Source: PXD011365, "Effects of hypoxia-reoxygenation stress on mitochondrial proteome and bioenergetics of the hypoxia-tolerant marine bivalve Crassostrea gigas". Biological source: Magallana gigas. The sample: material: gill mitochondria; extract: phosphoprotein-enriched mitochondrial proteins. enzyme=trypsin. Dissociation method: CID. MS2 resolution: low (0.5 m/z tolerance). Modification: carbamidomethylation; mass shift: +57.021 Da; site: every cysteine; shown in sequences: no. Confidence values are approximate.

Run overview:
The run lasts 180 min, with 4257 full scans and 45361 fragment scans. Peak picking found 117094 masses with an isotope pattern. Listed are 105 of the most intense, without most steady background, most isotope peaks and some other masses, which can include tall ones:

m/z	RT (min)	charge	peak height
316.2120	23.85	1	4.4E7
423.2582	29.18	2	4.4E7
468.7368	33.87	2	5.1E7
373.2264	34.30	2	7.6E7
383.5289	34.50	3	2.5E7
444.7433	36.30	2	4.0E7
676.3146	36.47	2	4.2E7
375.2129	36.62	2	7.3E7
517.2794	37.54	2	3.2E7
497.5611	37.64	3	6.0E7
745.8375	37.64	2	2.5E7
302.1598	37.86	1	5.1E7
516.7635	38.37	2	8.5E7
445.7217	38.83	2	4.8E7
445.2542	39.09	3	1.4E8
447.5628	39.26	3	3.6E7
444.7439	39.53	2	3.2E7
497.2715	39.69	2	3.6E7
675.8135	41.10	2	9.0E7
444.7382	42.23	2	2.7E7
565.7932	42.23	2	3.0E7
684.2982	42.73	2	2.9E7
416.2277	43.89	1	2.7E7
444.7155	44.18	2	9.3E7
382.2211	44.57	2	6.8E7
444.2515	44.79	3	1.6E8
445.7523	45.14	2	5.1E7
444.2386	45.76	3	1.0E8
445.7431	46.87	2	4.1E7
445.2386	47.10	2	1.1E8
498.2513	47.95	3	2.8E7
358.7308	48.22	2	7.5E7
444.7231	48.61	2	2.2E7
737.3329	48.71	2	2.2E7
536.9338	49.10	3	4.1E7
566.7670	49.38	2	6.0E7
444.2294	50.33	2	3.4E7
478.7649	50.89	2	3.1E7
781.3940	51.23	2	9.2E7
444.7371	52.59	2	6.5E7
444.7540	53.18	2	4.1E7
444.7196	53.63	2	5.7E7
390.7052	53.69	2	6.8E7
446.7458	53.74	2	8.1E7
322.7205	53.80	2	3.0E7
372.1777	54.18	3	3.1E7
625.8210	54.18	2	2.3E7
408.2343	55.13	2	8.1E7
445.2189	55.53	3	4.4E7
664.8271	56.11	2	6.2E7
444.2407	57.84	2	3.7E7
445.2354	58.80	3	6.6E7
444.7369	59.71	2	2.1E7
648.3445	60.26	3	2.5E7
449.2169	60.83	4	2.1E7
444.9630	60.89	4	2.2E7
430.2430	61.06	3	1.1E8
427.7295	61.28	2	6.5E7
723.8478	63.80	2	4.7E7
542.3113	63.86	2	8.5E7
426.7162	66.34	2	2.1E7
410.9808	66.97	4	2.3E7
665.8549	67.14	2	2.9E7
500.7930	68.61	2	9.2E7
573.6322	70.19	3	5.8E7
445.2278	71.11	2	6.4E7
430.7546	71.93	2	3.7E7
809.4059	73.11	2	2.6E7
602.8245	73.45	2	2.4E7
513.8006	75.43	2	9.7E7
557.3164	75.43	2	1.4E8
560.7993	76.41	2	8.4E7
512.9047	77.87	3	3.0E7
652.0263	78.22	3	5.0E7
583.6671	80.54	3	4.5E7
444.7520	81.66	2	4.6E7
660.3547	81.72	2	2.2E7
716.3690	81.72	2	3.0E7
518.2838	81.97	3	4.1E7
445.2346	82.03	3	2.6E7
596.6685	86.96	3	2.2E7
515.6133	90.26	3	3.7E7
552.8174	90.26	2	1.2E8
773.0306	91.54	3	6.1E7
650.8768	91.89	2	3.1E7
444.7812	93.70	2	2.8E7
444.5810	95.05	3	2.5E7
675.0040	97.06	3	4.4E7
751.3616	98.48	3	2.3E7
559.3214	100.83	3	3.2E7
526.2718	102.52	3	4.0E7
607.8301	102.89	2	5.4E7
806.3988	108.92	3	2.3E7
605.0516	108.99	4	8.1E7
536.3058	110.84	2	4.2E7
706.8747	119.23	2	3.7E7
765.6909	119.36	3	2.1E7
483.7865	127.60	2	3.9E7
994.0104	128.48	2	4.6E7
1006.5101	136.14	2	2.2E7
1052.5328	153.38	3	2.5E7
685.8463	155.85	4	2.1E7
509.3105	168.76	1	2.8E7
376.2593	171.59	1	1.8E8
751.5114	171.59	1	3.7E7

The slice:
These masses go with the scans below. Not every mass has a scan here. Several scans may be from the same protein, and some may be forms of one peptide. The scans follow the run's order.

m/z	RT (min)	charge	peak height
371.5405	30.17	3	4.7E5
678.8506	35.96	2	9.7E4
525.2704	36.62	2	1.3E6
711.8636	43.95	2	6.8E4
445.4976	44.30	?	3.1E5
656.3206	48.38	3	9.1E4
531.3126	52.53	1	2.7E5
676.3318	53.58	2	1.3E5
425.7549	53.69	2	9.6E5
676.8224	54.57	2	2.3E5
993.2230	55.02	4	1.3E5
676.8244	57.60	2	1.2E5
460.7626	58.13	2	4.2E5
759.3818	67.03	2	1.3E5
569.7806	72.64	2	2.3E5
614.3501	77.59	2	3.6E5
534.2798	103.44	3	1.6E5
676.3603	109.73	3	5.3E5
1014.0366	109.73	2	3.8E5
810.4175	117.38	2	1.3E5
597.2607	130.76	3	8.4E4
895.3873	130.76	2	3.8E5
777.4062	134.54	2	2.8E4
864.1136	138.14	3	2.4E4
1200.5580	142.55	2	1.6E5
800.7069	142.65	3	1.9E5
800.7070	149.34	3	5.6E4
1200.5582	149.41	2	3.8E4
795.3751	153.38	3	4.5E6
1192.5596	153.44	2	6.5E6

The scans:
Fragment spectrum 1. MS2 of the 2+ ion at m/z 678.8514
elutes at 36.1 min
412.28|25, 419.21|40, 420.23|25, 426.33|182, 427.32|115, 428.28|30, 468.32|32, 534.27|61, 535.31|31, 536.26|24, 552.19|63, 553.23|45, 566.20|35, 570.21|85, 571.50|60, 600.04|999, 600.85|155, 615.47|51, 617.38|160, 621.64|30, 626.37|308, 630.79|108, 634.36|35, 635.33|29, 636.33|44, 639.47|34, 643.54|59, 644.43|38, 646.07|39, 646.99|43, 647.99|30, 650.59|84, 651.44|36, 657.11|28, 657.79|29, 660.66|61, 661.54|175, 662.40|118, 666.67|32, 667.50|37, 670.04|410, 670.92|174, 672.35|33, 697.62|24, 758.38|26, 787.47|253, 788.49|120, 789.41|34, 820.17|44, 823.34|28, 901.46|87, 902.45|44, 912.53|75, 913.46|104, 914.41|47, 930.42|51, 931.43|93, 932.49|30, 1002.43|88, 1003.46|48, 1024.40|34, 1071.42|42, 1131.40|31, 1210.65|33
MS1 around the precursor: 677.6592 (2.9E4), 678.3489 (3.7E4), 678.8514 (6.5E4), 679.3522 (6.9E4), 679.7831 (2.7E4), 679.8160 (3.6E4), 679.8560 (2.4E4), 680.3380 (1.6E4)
Annotation: 534.27 (y4) | 552.19 (b6-H2O) | 570.21 (b6) | 600.04 (y11++) | 667.50 (b7) | 670.04 (precursor-H2O++) | 787.47 (y7) | 788.49 (y7 iso1) | 823.34 (b9) | 901.46 (y8) | 902.45 (y8 iso1) | 1002.43 (y9) | 1003.46 (y9 iso1) | 1210.65 (b12)
Candidates, best first:
1. ASPVTNPGVCQVK (confidence 99%)
From: a variant or close relative of Cation-independent mannose-6-phosphate receptor (CGI_10023625, K1R1I2, Magallana gigas)

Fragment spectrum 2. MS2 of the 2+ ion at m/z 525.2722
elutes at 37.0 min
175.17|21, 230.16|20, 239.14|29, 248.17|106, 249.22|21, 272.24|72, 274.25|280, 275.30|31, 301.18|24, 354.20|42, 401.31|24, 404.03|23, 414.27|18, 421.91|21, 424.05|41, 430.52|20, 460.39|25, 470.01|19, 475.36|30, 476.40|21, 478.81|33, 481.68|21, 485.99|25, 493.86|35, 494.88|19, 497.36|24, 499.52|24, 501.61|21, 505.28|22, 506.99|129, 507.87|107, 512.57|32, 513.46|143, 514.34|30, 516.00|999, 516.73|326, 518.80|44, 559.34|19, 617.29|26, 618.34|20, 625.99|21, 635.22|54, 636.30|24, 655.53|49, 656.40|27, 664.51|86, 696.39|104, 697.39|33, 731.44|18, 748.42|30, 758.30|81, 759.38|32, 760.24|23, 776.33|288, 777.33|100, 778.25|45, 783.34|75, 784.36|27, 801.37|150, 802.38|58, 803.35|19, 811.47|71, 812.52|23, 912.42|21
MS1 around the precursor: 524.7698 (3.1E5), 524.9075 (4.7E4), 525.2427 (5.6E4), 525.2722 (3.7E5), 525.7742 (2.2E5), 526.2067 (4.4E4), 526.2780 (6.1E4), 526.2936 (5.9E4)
Annotation: nothing assigned
Candidates, best first: no confident match

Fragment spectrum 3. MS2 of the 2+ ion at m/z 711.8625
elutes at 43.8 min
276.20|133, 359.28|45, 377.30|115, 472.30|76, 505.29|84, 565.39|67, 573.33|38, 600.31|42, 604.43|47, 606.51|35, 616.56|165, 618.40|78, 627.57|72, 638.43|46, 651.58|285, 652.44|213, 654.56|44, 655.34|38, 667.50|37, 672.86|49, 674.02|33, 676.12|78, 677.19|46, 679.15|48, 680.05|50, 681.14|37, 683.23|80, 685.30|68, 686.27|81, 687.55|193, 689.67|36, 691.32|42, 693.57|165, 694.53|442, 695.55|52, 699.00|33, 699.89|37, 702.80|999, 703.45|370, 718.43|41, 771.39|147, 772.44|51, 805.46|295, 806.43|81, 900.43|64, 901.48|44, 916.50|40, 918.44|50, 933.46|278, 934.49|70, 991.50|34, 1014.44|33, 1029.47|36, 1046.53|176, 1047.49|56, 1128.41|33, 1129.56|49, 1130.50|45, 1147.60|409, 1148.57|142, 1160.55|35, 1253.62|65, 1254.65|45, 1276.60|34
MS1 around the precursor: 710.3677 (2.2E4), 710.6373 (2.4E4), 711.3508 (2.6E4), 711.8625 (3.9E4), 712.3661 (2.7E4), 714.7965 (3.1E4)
Annotation: 276.20 (y2 or b2) | 377.30 (y3 or b3) | 472.30 (b4-H2O) | 505.29 (y4) | 600.31 (b5-H2O) | 604.43 (y5) | 618.40 (b5) | 638.43 (y11++) | 702.80 (precursor-H2O++) | 718.43 (y6) | 805.46 (y7) | 806.43 (y7 iso1) | 900.43 (b8-H2O) | 916.50 (y8-NH3) | 918.44 (b8) | 933.46 (y8) | 934.49 (y8 iso1) | 1046.53 (b9 or y9) | 1147.60 (y10) | 1148.57 (y10 iso1) | 1276.60 (b11)
Candidates, best first:
1. FQTLQSNVQTEK (confidence 99%)
From: Proline-rich AKT1 substrate 1 (A0A8W8N6L7, Magallana gigas)

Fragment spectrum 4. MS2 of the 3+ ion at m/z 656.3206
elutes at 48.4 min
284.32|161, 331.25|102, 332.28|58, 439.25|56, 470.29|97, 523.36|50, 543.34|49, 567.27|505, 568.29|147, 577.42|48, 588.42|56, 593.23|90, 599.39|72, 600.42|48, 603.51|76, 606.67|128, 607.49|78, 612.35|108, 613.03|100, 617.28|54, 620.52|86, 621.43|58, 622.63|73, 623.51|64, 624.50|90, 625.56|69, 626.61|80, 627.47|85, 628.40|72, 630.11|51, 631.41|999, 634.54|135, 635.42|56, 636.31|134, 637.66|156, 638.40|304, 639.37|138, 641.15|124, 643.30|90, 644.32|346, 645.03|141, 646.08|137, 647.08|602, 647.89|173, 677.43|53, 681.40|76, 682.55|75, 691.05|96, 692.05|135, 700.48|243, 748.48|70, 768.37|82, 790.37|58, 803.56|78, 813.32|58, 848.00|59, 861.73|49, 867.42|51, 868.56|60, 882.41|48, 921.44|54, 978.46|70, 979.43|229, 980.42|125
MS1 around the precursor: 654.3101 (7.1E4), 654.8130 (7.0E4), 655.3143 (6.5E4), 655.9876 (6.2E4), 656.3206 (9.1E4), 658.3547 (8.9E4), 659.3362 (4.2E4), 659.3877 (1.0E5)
Annotation: 284.32 (y5++) | 470.29 (y4) | 523.36 (y9++) | 567.27 (y5) | 568.29 (y5 iso1) | 624.50 (y11++) | 643.30 (b11++) | 681.40 (y6) | 700.48 (b12++) | 768.37 (y7) | 790.37 (b7) | 848.00 (b15++) | 882.41 (y8) | 921.44 (b8)
Candidates, best first:
1. IKYEQGAMYNSNPPTPR at M+1 (confidence 99%)
From: Cation-independent mannose-6-phosphate receptor (CGI_10023625, K1R1I2, Magallana gigas)

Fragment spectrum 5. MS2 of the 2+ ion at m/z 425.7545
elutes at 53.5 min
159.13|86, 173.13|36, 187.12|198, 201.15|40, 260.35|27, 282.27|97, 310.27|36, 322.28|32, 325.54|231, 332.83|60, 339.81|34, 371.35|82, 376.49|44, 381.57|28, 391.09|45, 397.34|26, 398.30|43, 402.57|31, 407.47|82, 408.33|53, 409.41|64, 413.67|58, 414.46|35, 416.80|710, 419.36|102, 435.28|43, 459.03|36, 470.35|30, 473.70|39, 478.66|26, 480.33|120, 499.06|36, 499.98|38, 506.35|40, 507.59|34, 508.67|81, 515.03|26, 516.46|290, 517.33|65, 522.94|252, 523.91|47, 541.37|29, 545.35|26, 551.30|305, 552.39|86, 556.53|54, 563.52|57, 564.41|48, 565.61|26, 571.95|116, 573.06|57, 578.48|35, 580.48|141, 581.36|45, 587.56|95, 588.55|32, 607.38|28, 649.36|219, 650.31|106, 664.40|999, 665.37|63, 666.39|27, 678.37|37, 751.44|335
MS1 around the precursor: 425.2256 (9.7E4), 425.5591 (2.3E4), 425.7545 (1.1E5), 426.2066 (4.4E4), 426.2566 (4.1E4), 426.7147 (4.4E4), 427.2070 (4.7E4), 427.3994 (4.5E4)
Annotation: 159.13 (a2) | 187.12 (b2) | 282.27 (b3-H2O) | 310.27 (y2) | 371.35 (b4) | 409.41 (y3) | 416.80 (precursor-H2O++) | 480.33 (y4) | 541.37 (b6) | 551.30 (y5) | 552.39 (y5 iso1) | 664.40 (y6) | 665.37 (y6 iso1) | 751.44 (y7)
Candidates, best first:
1. VSLAAVYK (confidence 99%)
From: a variant or close relative of Ubiquinone biosynthesis protein (A0A8W8JCR9, Magallana gigas)

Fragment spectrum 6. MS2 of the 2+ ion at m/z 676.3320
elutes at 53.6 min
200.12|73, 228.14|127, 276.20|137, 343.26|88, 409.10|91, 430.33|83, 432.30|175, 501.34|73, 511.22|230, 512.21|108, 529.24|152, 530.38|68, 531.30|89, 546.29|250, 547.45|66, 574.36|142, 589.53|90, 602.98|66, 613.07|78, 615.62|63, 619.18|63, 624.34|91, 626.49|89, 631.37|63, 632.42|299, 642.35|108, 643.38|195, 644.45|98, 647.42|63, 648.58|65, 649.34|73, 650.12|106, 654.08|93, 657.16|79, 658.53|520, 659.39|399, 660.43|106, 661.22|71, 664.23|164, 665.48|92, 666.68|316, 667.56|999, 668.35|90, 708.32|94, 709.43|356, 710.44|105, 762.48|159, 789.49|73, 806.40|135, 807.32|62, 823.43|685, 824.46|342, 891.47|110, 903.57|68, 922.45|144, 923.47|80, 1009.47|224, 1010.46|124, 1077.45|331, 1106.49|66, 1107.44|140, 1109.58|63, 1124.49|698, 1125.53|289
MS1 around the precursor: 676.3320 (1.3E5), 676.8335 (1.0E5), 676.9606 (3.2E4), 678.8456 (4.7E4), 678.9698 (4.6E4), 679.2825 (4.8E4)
Annotation: 200.12 (a2) | 228.14 (b2) | 276.20 (y2) | 343.26 (b3) | 430.33 (b4) | 432.30 (y4) | 501.34 (a5) | 511.22 (b5-H2O) | 529.24 (b5) | 530.38 (b5 iso1) | 546.29 (y5) | 547.45 (y5 iso1) | 643.38 (b6) | 644.45 (b6 iso1) | 667.56 (precursor-H2O++) | 709.43 (y6) | 710.44 (y6 iso1) | 789.49 (b7-NH3) | 806.40 (b7) | 807.32 (b7 iso1) | 823.43 (y7) | 824.46 (y7 iso1) | 922.45 (y8) | 923.47 (y8 iso1) | 1009.47 (y9) | 1010.46 (y9 iso1) | 1106.49 (y10-H2O) | 1124.49 (y10) | 1125.53 (y10 iso1)
Candidates, best first:
1. NIDSVNYNGVTR (confidence 99%)
From: Uncharacterized protein (A0A8W8JFQ2, Magallana gigas)

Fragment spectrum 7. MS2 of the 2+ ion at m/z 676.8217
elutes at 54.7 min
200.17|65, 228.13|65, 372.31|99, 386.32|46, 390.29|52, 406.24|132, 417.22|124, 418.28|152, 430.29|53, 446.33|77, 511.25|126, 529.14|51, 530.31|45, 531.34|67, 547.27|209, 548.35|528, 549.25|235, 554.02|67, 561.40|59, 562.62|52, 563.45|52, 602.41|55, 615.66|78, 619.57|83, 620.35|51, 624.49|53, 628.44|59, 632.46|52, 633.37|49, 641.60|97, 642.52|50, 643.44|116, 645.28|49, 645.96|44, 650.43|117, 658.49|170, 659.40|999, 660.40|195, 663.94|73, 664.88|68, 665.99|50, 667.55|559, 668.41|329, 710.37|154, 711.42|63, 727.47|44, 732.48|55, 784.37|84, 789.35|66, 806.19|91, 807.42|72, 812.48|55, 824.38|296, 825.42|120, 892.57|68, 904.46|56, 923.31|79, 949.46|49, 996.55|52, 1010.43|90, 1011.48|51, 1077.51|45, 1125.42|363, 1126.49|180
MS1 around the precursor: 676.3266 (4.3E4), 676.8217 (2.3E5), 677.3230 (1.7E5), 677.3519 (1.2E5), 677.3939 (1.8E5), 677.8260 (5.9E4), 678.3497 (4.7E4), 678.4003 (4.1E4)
Relative to scan 6, the neutral mass is about 0.98 Da heavier. Shared peaks include scan 6's b2, b4 and b6.
Annotation: 200.17 (a2) | 228.13 (b2) | 430.29 (b4) | 511.25 (b5-H2O) | 547.27 (y5) | 643.44 (b6) | 667.55 (precursor-H2O++) | 710.37 (y6) | 711.42 (y6 iso1) | 789.35 (b7-NH3) | 824.38 (y7) | 825.42 (y7 iso1) | 1010.43 (y9) | 1011.48 (y9 iso1) | 1077.51 (b10) | 1125.42 (y10) | 1126.49 (y10 iso1)
Candidates, best first:
1. NIDSVNYN[+0.9840]GVTR (confidence 85%)
2. other (confidence 15%)
From: Uncharacterized protein (A0A8W8JFQ2, Magallana gigas)

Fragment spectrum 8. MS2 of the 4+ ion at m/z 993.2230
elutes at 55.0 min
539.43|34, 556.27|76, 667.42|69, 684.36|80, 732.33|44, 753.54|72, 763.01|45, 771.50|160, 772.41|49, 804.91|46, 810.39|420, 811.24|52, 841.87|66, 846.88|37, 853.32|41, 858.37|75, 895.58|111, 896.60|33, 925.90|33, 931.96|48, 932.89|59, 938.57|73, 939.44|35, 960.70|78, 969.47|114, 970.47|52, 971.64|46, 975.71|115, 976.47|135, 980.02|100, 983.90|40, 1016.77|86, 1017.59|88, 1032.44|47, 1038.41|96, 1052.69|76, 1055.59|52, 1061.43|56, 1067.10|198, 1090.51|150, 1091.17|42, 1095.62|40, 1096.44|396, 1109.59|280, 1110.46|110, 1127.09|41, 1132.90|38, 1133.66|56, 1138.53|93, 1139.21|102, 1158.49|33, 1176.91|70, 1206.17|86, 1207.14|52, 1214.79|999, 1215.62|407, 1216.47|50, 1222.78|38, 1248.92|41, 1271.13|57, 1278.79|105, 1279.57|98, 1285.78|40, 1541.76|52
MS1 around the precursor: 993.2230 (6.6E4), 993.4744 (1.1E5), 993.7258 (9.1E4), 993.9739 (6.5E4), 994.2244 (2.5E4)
Annotation: 556.27 (b5) | 667.42 (b6-NH3) | 684.36 (b6) | 810.39 (y23+++) | 858.37 (b8) | 895.58 (y25+++) | 969.47 (b9-NH3 or b18++) | 976.47 (y27+++) | 1016.77 (y19++ or b19-H2O++) | 1052.69 (y20++) | 1067.10 (y30+++) | 1109.59 (y21++) | 1138.53 (y32+++) | 1214.79 (y23++) | 1278.79 (y24++) | 1285.78 (b12) | 1541.76 (b14)
Candidates, best first:
1. LNSQLQSSQGNQQQPINANQQQAGGNVDTMNAAEKEK at M+1 (confidence 30%)
2. LNSQLQSSQGN[+0.9840]QQQPINANQQQAGGNVDTMNAAEKEK (confidence 15%)
3. LNSQLQSSQGNQQQPIN[+0.9840]ANQQQAGGNVDTMNAAEKEK (confidence 10%)
4. LNSQLQSSQ[+0.9840]GNQQQPINANQQQAGGNVDTMNAAEKEK (confidence 5%)
5. other (confidence 40%)
From: Golgi integral membrane protein 4 (CGI_10014123, K1PP50, Magallana gigas), if the peptide is right

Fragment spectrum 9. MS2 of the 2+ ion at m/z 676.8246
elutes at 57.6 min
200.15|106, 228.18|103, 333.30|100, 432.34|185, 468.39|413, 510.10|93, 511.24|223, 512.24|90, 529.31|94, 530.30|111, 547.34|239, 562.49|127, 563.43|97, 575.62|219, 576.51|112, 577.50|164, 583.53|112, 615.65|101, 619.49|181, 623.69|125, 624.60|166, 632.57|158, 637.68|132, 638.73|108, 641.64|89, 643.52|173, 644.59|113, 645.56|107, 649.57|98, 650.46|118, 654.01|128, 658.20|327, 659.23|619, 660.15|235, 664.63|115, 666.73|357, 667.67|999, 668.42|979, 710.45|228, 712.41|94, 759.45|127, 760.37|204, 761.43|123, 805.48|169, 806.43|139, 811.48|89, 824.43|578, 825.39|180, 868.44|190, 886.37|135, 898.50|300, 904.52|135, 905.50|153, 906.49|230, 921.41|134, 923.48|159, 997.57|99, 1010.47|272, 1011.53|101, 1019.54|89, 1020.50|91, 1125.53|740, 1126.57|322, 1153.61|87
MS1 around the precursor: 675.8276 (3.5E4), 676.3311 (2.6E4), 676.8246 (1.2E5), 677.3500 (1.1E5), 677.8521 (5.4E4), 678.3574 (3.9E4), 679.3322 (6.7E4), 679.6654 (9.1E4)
Same precursor as scan 7, but 3 min later. Shared peaks include that scan's b2, y5, y6, y7, y9 and y10.
Annotation: 200.15 (a2) | 228.18 (b2) | 432.34 (y4) | 511.24 (b5-H2O) | 529.31 (b5) | 530.30 (y5-NH3) | 547.34 (y5) | 667.67 (precursor-H2O++) | 710.45 (y6) | 824.43 (y7) | 825.39 (y7 iso1) | 904.52 (b8-NH3) | 905.50 (y8-H2O) | 906.49 (y8-NH3) | 921.41 (b8) | 923.48 (y8) | 1010.47 (y9) | 1011.53 (y9 iso1) | 1125.53 (y10) | 1126.57 (y10 iso1)
Candidates, best first:
1. NIDSVNYN[+0.9840]GVTR (confidence 98%)
From: Uncharacterized protein (A0A8W8JFQ2, Magallana gigas)

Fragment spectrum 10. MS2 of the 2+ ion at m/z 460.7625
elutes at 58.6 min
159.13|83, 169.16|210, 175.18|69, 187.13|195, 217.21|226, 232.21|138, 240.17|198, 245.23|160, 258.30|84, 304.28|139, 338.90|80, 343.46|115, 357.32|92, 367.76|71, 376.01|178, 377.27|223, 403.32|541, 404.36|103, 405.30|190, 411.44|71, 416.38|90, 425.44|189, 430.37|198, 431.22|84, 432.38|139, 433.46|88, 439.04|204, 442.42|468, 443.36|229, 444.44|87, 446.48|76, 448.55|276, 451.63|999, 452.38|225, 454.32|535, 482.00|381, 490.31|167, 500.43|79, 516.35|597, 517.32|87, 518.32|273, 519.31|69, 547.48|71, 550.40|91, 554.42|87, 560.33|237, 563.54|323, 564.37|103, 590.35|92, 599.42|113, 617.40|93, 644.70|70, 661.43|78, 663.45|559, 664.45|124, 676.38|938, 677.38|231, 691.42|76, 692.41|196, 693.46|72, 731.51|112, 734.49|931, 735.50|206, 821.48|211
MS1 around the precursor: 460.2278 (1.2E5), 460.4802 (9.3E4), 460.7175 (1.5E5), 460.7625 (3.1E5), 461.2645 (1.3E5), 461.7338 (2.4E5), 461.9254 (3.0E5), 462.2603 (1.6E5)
Annotation: 159.13 (a2) | 169.16 (b2-H2O) | 175.18 (y1) | 187.13 (b2) | 240.17 (b3-H2O) | 258.30 (b3) | 304.28 (y2) | 367.76 (y6++) | 377.27 (a4) | 403.32 (y3) | 404.36 (y3 iso1) | 405.30 (b4) | 411.44 (y7++) | 451.63 (precursor-H2O++) | 500.43 (b5-H2O) | 516.35 (y4) | 517.32 (y4 iso1) | 518.32 (b5) | 519.31 (b5 iso1) | 599.42 (b6-H2O) | 617.40 (b6) | 663.45 (y5) | 664.45 (y5 iso1) | 734.49 (y6) | 735.50 (y6 iso1) | 821.48 (y7)
Candidates, best first:
1. VSAFIVER (confidence 99%)
From: Very long-chain specific acyl-CoA dehydrogenase, mitochondrial (A0A8W8IL55, Magallana gigas)

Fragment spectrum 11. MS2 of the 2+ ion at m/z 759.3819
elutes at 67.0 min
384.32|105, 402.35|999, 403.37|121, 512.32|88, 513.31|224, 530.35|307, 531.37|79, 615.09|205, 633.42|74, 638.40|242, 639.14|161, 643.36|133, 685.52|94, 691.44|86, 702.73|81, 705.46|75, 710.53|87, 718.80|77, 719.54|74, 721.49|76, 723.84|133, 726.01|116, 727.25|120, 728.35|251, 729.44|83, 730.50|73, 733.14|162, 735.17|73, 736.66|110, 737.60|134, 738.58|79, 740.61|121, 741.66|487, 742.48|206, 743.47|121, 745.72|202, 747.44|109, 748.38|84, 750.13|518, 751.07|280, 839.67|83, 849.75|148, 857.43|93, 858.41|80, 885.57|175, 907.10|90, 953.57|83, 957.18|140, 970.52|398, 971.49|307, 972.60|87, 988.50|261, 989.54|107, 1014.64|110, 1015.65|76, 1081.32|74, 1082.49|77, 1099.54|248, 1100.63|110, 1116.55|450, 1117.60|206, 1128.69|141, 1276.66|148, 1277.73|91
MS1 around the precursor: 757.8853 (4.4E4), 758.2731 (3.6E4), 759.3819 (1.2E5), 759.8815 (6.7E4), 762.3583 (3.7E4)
Annotation: 384.32 (y4-H2O) | 402.35 (y4) | 403.37 (y4 iso1) | 512.32 (y5-H2O) | 513.31 (y5-NH3) | 530.35 (y5) | 531.37 (y5 iso1) | 633.42 (b5) | 638.40 (y11++) | 643.36 (y6) | 750.13 (precursor-H2O++) | 857.43 (b7-H2O) | 885.57 (y8) | 970.52 (b8-H2O) | 971.49 (b8-H2O iso1) | 988.50 (b8) | 989.54 (b8 iso1) | 1014.64 (y9) | 1015.65 (y9 iso1) | 1099.54 (b9-NH3) | 1100.63 (b9-NH3 iso1) | 1116.55 (b9) | 1117.60 (b9 iso1) | 1128.69 (y10)
Candidates, best first:
1. EIFNEQNIQPTGK (confidence 99%)
From: Dedicator of cytokinesis protein 1 (A0A8W8J173, Magallana gigas)

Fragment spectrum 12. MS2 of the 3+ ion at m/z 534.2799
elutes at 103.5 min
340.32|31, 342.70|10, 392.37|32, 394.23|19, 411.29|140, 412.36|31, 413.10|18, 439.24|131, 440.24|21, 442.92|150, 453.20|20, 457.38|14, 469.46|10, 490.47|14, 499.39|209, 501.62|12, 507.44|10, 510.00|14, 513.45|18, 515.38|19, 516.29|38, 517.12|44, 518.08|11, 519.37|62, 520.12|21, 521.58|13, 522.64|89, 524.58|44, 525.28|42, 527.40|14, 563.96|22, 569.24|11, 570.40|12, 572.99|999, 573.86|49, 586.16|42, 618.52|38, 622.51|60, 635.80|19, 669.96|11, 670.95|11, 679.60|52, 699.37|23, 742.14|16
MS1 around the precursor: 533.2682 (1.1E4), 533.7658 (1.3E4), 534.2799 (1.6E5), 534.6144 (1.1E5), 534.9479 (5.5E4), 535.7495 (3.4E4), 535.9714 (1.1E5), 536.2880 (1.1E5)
Annotation: 392.37 (y6++) | 439.24 (b4-H2O) | 442.92 (y7++) | 499.39 (y8++) | 572.99 (y9++) | 622.51 (y10++) | 679.60 (y11++) | 699.37 (b6-H2O)
Candidates, best first:
1. ENNVFLTVCHVLR (confidence 99%)
From: Uncharacterized protein (A0A8W8HQT3, Magallana gigas)

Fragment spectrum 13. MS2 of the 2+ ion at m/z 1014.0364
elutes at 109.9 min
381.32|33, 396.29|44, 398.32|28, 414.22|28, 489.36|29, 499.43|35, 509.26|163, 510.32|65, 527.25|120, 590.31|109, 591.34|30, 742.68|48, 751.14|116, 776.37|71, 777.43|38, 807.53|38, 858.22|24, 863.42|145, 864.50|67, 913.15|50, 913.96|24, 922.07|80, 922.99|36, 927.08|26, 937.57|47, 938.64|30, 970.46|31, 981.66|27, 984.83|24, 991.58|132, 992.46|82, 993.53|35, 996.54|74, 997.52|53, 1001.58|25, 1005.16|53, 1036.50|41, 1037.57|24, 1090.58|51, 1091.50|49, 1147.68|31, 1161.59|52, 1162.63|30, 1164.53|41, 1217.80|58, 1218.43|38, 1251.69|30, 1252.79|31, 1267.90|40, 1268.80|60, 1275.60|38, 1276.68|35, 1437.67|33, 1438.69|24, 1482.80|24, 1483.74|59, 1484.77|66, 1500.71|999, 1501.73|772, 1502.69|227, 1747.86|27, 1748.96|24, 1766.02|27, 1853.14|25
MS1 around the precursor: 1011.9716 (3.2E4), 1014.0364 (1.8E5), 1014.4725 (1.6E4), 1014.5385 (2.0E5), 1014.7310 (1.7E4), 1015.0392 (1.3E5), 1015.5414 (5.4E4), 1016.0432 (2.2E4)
Annotation: 396.29 (b4-H2O) | 414.22 (b4) | 489.36 (y4) | 499.43 (a5) | 509.26 (b5-H2O) | 527.25 (b5) | 590.31 (y5) | 591.34 (y5 iso1) | 751.14 (y13++) | 776.37 (y6) | 777.43 (y6 iso1) | 807.53 (y14++) | 863.42 (y7) | 864.50 (y7 iso1) | 922.07 (y16++) | 937.57 (b9) | 938.64 (b9 iso1) | 991.58 (y8) | 992.46 (y8 iso1) | 1005.16 (precursor-H2O++) | 1036.50 (b10) | 1037.57 (b10 iso1) | 1090.58 (y9) | 1147.68 (b11-NH3) | 1161.59 (y10) | 1162.63 (y10 iso1) | 1164.53 (b11) | 1251.69 (b12) | 1275.60 (y11) | 1276.68 (y11 iso1) | 1437.67 (b13) | 1438.69 (b13 iso1) | 1482.80 (y13-H2O) | 1483.74 (y13-NH3) | 1484.77 (y13-NH3 iso1) | 1500.71 (y13) | 1501.73 (y13 iso1) | 1747.86 (b16-H2O) | 1766.02 (b16)
Candidates, best first:
1. AIQTLPQNAVQSWTNLSR (confidence 99%)
From: Ubiquinone biosynthesis protein (A0A8W8JCR9, Magallana gigas)

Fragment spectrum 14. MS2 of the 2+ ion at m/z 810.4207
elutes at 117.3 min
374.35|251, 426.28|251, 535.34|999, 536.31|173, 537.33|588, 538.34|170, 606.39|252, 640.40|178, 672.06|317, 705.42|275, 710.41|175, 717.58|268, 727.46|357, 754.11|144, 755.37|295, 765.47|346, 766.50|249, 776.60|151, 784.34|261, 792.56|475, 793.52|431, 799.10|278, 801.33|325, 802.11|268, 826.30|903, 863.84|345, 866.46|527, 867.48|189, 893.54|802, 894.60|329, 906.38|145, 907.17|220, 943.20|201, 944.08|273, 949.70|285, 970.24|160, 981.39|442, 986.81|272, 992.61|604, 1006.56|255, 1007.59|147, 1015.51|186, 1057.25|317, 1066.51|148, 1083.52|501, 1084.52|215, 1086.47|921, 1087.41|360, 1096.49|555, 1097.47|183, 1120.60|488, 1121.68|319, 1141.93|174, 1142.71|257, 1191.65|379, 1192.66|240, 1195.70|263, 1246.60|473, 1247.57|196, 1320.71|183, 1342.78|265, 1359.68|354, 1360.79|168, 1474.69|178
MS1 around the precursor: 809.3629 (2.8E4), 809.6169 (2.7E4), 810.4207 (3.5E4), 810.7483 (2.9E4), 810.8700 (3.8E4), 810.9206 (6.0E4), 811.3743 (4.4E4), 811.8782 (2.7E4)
Annotation: 374.35 (y3) | 537.33 (y4) | 538.34 (y4 iso1) | 710.41 (b7-NH3) | 717.58 (y12++) | 727.46 (b7) | 765.47 (y6) | 801.33 (precursor-H2O++) | 893.54 (y7) | 894.60 (y7 iso1) | 1006.56 (y8) | 1007.59 (y8 iso1) | 1066.51 (b10-NH3) | 1083.52 (b10) | 1084.52 (b10 iso1) | 1120.60 (y9) | 1121.68 (y9 iso1) | 1191.65 (y10) | 1192.66 (y10 iso1) | 1246.60 (b11) | 1247.57 (b11 iso1) | 1320.71 (y11) | 1359.68 (b12) | 1360.79 (b12 iso1)
Candidates, best first:
1. DALEANIQDLYINK (confidence 99%)
From: T-complex protein 1 subunit theta (CGI_10002375, K1R0S3, Magallana gigas)

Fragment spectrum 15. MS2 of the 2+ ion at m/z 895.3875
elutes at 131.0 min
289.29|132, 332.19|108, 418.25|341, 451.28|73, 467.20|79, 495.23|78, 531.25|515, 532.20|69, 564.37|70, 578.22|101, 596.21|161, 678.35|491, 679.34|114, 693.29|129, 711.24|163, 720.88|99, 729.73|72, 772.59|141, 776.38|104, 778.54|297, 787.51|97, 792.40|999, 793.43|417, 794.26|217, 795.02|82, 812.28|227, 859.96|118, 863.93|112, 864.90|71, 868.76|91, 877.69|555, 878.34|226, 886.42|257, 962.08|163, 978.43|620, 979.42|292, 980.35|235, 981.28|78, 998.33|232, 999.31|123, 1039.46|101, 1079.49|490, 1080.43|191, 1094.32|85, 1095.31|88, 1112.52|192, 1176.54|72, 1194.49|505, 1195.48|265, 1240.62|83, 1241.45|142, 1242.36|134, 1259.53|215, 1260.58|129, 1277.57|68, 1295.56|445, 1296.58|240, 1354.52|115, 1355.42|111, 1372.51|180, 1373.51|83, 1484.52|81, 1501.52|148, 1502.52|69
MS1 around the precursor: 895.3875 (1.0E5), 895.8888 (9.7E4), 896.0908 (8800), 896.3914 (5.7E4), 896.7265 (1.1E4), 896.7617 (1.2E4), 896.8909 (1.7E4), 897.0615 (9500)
Annotation: 332.19 (b3) | 418.25 (y3) | 467.20 (a4) | 495.23 (b4) | 531.25 (y4) | 532.20 (y4 iso1) | 578.22 (b5-H2O) | 596.21 (b5) | 678.35 (y5) | 679.34 (y5 iso1) | 693.29 (b6-H2O) | 711.24 (b6) | 729.73 (y11++) | 787.51 (y12++) | 792.40 (y6) | 793.43 (y6 iso1) | 812.28 (b7) | 886.42 (precursor-H2O++) | 978.43 (y7) | 979.42 (y7 iso1) | 998.33 (b8) | 999.31 (b8 iso1) | 1079.49 (y8) | 1080.43 (y8 iso1) | 1094.32 (b9-H2O) | 1095.31 (b9-NH3) | 1112.52 (b9) | 1176.54 (y9-H2O) | 1194.49 (y9) | 1195.48 (y9 iso1) | 1241.45 (b10-H2O) | 1242.36 (b10-H2O iso1) | 1259.53 (b10) | 1260.58 (b10 iso1) | 1277.57 (y10-H2O) | 1295.56 (y10) | 1296.58 (y10 iso1) | 1354.52 (b11-H2O) | 1355.42 (b11-H2O iso1) | 1372.51 (b11) | 1373.51 (b11 iso1) | 1484.52 (b12-NH3) | 1501.52 (b12) | 1502.52 (b12 iso1)
Candidates, best first:
1. SEDYTDTWNFLENR (confidence 99%)
From: Ubiquinone biosynthesis protein (A0A8W8JCR9, Magallana gigas)

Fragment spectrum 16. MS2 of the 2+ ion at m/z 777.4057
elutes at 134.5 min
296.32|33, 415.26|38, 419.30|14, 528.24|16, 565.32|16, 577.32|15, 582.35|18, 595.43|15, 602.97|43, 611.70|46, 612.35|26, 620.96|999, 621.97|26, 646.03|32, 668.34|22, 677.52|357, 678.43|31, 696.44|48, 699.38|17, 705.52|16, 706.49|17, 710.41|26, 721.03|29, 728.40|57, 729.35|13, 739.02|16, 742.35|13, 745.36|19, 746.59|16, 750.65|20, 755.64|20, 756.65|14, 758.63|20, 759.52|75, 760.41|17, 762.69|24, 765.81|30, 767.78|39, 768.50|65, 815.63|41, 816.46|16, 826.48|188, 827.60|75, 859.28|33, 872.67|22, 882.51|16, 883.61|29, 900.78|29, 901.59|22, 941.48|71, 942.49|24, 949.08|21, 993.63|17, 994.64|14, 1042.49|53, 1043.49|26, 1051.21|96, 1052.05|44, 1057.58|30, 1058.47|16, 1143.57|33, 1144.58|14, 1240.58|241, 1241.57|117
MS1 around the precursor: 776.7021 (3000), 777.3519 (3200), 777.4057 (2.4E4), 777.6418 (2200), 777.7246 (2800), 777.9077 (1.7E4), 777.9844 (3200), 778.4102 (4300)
Annotation: 296.32 (b3-H2O) | 419.30 (y3) | 582.35 (y4) | 620.96 (y10++) | 677.52 (y11++) | 710.41 (b7-H2O) | 721.03 (y12++) | 728.40 (b7) | 768.50 (precursor-H2O++) | 826.48 (y6) | 827.60 (y6 iso1) | 941.48 (y7) | 942.49 (y7 iso1) | 1042.49 (y8) | 1043.49 (y8 iso1) | 1143.57 (y9) | 1144.58 (y9 iso1) | 1240.58 (y10) | 1241.57 (y10 iso1)
Candidates, best first:
1. ISLPTTDPFYLMR (confidence 99%)
From: Apextrin C-terminal domain-containing protein (A0A8W8LM76, Magallana gigas)

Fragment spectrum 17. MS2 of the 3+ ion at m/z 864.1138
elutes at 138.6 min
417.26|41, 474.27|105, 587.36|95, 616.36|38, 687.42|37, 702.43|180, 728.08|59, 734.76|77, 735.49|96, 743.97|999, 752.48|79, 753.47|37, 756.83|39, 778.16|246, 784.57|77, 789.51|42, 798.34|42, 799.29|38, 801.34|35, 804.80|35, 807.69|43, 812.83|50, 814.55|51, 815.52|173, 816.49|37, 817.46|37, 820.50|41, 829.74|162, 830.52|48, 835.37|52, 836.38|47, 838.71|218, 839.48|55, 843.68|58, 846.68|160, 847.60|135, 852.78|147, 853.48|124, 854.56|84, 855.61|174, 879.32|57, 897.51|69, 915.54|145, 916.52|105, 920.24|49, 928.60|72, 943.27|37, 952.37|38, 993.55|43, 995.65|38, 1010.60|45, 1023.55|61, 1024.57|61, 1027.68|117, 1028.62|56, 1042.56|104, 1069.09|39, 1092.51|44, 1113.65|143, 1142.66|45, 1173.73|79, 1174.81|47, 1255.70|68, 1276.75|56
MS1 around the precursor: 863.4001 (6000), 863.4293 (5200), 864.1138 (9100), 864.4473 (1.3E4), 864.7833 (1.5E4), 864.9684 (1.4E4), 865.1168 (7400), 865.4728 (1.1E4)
Annotation: 728.08 (b15++) | 735.49 (y6-NH3) | 752.48 (y6) | 753.47 (y6 iso1) | 784.57 (b16++) | 829.74 (y16-H2O++) | 838.71 (y16++) | 853.48 (y7) | 854.56 (y7 iso1) | 897.51 (b9-H2O) | 915.54 (b9) | 916.52 (b9 iso1) | 995.65 (b10-NH3) | 1023.55 (y9) | 1027.68 (b21++)
Candidates, best first:
1. ELGAFGLQVPVDNGGLGLTNTQYAR (confidence 90%)
From: Very long-chain specific acyl-CoA dehydrogenase, mitochondrial (A0A8W8IL55, Magallana gigas)

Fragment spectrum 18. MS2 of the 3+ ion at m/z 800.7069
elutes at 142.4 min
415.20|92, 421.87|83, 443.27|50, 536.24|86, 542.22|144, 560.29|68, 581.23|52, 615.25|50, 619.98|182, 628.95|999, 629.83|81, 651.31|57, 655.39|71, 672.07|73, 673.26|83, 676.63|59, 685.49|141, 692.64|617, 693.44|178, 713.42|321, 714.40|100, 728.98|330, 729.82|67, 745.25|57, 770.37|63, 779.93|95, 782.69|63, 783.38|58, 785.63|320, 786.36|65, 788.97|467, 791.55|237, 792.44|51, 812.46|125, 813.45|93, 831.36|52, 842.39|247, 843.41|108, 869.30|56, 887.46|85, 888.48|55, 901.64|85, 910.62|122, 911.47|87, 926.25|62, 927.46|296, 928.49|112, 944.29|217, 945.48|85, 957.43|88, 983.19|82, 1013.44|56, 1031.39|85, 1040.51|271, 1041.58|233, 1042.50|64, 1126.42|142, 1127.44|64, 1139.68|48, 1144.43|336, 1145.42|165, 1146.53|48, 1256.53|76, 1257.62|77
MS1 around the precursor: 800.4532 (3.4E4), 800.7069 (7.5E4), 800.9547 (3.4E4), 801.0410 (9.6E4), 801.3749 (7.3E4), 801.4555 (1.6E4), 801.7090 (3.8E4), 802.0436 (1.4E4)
Annotation: 421.87 (y6++) | 628.95 (y10++) | 685.49 (y11++) | 713.42 (b14-H2O++) | 728.98 (y12++) | 745.25 (y5) | 779.93 (b15++) | 785.63 (y13++) | 831.36 (b8) | 842.39 (y6) | 843.41 (y6 iso1) | 910.62 (y15++) | 926.25 (b9-H2O) | 944.29 (b9) | 945.48 (b9 iso1) | 957.43 (y7) | 983.19 (y16-H2O++ or b18++) | 1013.44 (b10-H2O) | 1031.39 (b10) | 1126.42 (b11-H2O) | 1127.44 (b11-H2O iso1) | 1144.43 (b11) | 1145.42 (b11 iso1) | 1256.53 (y10)
Candidates, best first:
1. SDGSAYSYISLPTTDPFYLM[+15.9949]R (confidence 90%)
From: Apextrin C-terminal domain-containing protein (A0A8W8LM76, Magallana gigas)

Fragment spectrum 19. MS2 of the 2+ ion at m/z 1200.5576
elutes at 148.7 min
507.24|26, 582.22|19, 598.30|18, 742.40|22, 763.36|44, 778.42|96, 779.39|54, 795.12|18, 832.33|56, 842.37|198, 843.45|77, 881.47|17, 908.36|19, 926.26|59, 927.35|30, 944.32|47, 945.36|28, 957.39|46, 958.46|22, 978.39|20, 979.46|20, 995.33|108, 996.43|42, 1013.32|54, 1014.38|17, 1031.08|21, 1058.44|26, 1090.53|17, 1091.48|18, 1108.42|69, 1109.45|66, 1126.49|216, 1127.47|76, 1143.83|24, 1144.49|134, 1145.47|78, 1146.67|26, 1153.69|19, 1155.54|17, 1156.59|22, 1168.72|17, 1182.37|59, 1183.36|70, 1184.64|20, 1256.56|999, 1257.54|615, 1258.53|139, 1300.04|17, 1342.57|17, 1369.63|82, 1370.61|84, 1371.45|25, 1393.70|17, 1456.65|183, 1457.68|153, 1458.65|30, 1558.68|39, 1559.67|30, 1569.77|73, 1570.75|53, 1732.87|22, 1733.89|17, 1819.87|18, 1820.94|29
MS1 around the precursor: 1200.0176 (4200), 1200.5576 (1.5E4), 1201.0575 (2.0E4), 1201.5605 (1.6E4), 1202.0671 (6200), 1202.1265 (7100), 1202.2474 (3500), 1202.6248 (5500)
Same neutral mass as scan 18, in a different charge state, but 6 min later. Shared peaks include scan 18's b9, b11, y6, y7 and y10.
Annotation: 598.30 (y4) | 842.37 (y6) | 843.45 (y6 iso1) | 926.26 (b9-H2O) | 944.32 (b9) | 945.36 (b9 iso1) | 957.39 (y7) | 958.46 (y7 iso1) | 1013.32 (b10-H2O) | 1058.44 (y8) | 1126.49 (b11-H2O) | 1144.49 (b11) | 1145.47 (b11 iso1) | 1256.56 (y10) | 1257.54 (y10 iso1) | 1342.57 (b13) | 1369.63 (y11) | 1370.61 (y11 iso1) | 1456.65 (y12) | 1457.68 (y12 iso1) | 1558.68 (b15) | 1559.67 (b15 iso1) | 1569.77 (y13) | 1570.75 (y13 iso1) | 1732.87 (y14) | 1733.89 (y14 iso1)
Candidates, best first:
1. SDGSAYSYISLPTTDPFYLM[+15.9949]R (confidence 99%)
From: Apextrin C-terminal domain-containing protein (A0A8W8LM76, Magallana gigas)

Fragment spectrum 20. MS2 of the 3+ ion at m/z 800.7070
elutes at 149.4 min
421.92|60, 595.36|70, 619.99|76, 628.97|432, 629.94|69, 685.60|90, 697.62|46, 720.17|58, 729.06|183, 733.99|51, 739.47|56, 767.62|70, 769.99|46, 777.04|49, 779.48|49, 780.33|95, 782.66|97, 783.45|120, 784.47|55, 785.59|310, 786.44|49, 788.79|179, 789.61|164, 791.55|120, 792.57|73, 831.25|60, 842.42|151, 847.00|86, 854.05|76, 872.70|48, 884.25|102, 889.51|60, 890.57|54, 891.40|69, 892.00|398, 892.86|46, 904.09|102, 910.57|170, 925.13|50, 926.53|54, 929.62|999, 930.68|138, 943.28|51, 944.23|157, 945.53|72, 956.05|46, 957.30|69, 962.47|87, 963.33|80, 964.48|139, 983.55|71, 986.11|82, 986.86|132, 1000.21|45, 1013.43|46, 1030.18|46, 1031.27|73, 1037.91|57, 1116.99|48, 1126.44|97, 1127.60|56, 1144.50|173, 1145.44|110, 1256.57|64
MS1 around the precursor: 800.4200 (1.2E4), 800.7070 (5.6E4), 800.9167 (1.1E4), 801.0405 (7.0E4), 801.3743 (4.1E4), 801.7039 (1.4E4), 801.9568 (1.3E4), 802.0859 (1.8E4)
The same precursor as scan 18, but 7 min later. Recurring here: that scan's y6, y7, y10, y10++, y11++, y12++, y13++ and y15++.
Annotation: 628.97 (y10++) | 685.60 (y11++) | 729.06 (y12++) | 780.33 (b15++) | 785.59 (y13++) | 831.25 (b8) | 842.42 (y6) | 910.57 (y15++) | 944.23 (b9) | 957.30 (y7) | 1013.43 (b10-H2O) | 1126.44 (b11-H2O) | 1127.60 (b11-H2O iso1) | 1144.50 (b11) | 1145.44 (b11 iso1) | 1256.57 (y10)
Candidates, best first:
1. SDGSAYSYISLPTTDPFYLM[+15.9949]R (confidence 90%)
From: Apextrin C-terminal domain-containing protein (A0A8W8LM76, Magallana gigas)

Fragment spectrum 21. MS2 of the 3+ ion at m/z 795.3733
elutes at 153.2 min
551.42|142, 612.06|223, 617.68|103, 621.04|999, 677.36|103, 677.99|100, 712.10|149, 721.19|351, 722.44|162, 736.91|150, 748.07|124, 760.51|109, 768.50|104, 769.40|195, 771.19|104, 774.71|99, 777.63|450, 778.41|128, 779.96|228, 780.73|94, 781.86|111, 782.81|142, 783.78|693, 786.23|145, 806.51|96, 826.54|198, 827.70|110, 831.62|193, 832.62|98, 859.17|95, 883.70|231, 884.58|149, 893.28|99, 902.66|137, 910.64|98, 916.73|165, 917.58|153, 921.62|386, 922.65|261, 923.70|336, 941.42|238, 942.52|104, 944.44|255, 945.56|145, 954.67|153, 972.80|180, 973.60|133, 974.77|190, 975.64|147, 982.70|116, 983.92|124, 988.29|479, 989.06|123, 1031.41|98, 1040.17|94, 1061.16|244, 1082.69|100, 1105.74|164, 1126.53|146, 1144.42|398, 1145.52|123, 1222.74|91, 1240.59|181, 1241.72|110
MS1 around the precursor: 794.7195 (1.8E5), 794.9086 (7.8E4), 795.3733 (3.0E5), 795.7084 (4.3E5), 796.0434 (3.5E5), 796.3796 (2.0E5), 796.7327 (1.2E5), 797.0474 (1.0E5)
Against scan 18, this peptide measures about 16.00 Da lighter. Recurring here: that scan's b9, b10, b11 and b15++. Shifted by that mass, divided by the ion's charge: scan 18's y6 to 826.54, y7 to 941.42, y10 to 1240.59, y10++ to 621.04, y11++ to 677.36.
Annotation: 621.04 (y10++) | 677.36 (y11++) | 721.19 (y12++) | 777.63 (y13++) | 779.96 (b15++) | 826.54 (y6) | 827.70 (y6 iso1) | 859.17 (y14++) | 902.66 (y15++) | 941.42 (y7) | 942.52 (y7 iso1) | 944.44 (b9) | 945.56 (b9 iso1) | 983.92 (y16++ or b18++) | 1031.41 (b10) | 1040.17 (b19++) | 1105.74 (b20++) | 1126.53 (y9-NH3 or b11-H2O) | 1144.42 (b11) | 1145.52 (b11 iso1) | 1240.59 (y10)
Candidates, best first:
1. SDGSAYSYISLPTTDPFYLMR (confidence 99%)
From: Apextrin C-terminal domain-containing protein (A0A8W8LM76, Magallana gigas)

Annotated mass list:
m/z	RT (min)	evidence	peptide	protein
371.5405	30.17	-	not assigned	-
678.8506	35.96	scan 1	ASPVTNPGVCQVK	a variant or close relative of Cation-independent mannose-6-phosphate receptor (K1R1I2)
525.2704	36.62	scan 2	not assigned	-
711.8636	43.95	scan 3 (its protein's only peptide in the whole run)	FQTLQSNVQTEK	Proline-rich AKT1 substrate 1 (A0A8W8N6L7) (rests on one peptide)
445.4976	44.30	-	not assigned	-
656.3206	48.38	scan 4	IKYEQGAMYNSNPPTPR at M+1	Cation-independent mannose-6-phosphate receptor (K1R1I2)
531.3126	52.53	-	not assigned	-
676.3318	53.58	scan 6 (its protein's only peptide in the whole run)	NIDSVNYNGVTR	Uncharacterized protein (A0A8W8JFQ2) (rests on one peptide)
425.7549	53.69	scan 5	VSLAAVYK	a variant or close relative of Ubiquinone biosynthesis protein (A0A8W8JCR9)
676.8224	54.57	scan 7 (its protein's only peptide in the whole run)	NIDSVNYN[+0.9840]GVTR	Uncharacterized protein (A0A8W8JFQ2) (rests on one peptide)
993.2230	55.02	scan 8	LNSQLQSSQGNQQQPINANQQQAGGNVDTMNAAEKEK at M+1 (only a guess)	Golgi integral membrane protein 4 (K1PP50), if the peptide is right
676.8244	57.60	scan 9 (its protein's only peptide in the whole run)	NIDSVNYN[+0.9840]GVTR	Uncharacterized protein (A0A8W8JFQ2) (rests on one peptide)
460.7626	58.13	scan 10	VSAFIVER	Very long-chain specific acyl-CoA dehydrogenase, mitochondrial (A0A8W8IL55)
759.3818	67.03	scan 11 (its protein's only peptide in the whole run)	EIFNEQNIQPTGK	Dedicator of cytokinesis protein 1 (A0A8W8J173) (rests on one peptide)
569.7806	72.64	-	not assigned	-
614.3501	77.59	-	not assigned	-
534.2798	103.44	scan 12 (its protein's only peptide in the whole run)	ENNVFLTVCHVLR	Uncharacterized protein (A0A8W8HQT3) (rests on one peptide)
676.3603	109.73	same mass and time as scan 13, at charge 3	AIQTLPQNAVQSWTNLSR	Ubiquinone biosynthesis protein (A0A8W8JCR9)
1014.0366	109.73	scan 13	AIQTLPQNAVQSWTNLSR	Ubiquinone biosynthesis protein (A0A8W8JCR9)
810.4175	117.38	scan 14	DALEANIQDLYINK	T-complex protein 1 subunit theta (K1R0S3)
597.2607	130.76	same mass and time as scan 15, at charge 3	SEDYTDTWNFLENR	Ubiquinone biosynthesis protein (A0A8W8JCR9)
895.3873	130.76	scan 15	SEDYTDTWNFLENR	Ubiquinone biosynthesis protein (A0A8W8JCR9)
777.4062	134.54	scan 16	ISLPTTDPFYLMR	Apextrin C-terminal domain-containing protein (A0A8W8LM76)
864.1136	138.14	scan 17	ELGAFGLQVPVDNGGLGLTNTQYAR	Very long-chain specific acyl-CoA dehydrogenase, mitochondrial (A0A8W8IL55)
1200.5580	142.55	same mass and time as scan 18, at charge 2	SDGSAYSYISLPTTDPFYLM[+15.9949]R	Apextrin C-terminal domain-containing protein (A0A8W8LM76)
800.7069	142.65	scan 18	SDGSAYSYISLPTTDPFYLM[+15.9949]R	Apextrin C-terminal domain-containing protein (A0A8W8LM76)
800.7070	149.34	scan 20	SDGSAYSYISLPTTDPFYLM[+15.9949]R	Apextrin C-terminal domain-containing protein (A0A8W8LM76)
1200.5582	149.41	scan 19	SDGSAYSYISLPTTDPFYLM[+15.9949]R	Apextrin C-terminal domain-containing protein (A0A8W8LM76)
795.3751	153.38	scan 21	SDGSAYSYISLPTTDPFYLMR	Apextrin C-terminal domain-containing protein (A0A8W8LM76)
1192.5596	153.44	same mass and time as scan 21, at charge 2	SDGSAYSYISLPTTDPFYLMR	Apextrin C-terminal domain-containing protein (A0A8W8LM76)

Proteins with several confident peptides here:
- Scans 1 and 4: 2 peptides of Cation-independent mannose-6-phosphate receptor (CGI_10023625, K1R1I2, Magallana gigas) or of its close relatives.
- Scans 5, 13 and 15: 3 peptides of Ubiquinone biosynthesis protein (A0A8W8JCR9, Magallana gigas) or of its close relatives.
- Scans 10 and 17: 2 peptides of Very long-chain specific acyl-CoA dehydrogenase, mitochondrial (A0A8W8IL55, Magallana gigas). These scans cover residues 113-137 and 254-261 of its 628 residues.
- Scans 16, 18, 19, 20 and 21: 2 peptides of Apextrin C-terminal domain-containing protein (A0A8W8LM76, Magallana gigas). These scans cover residues 146-166 of its 219 residues.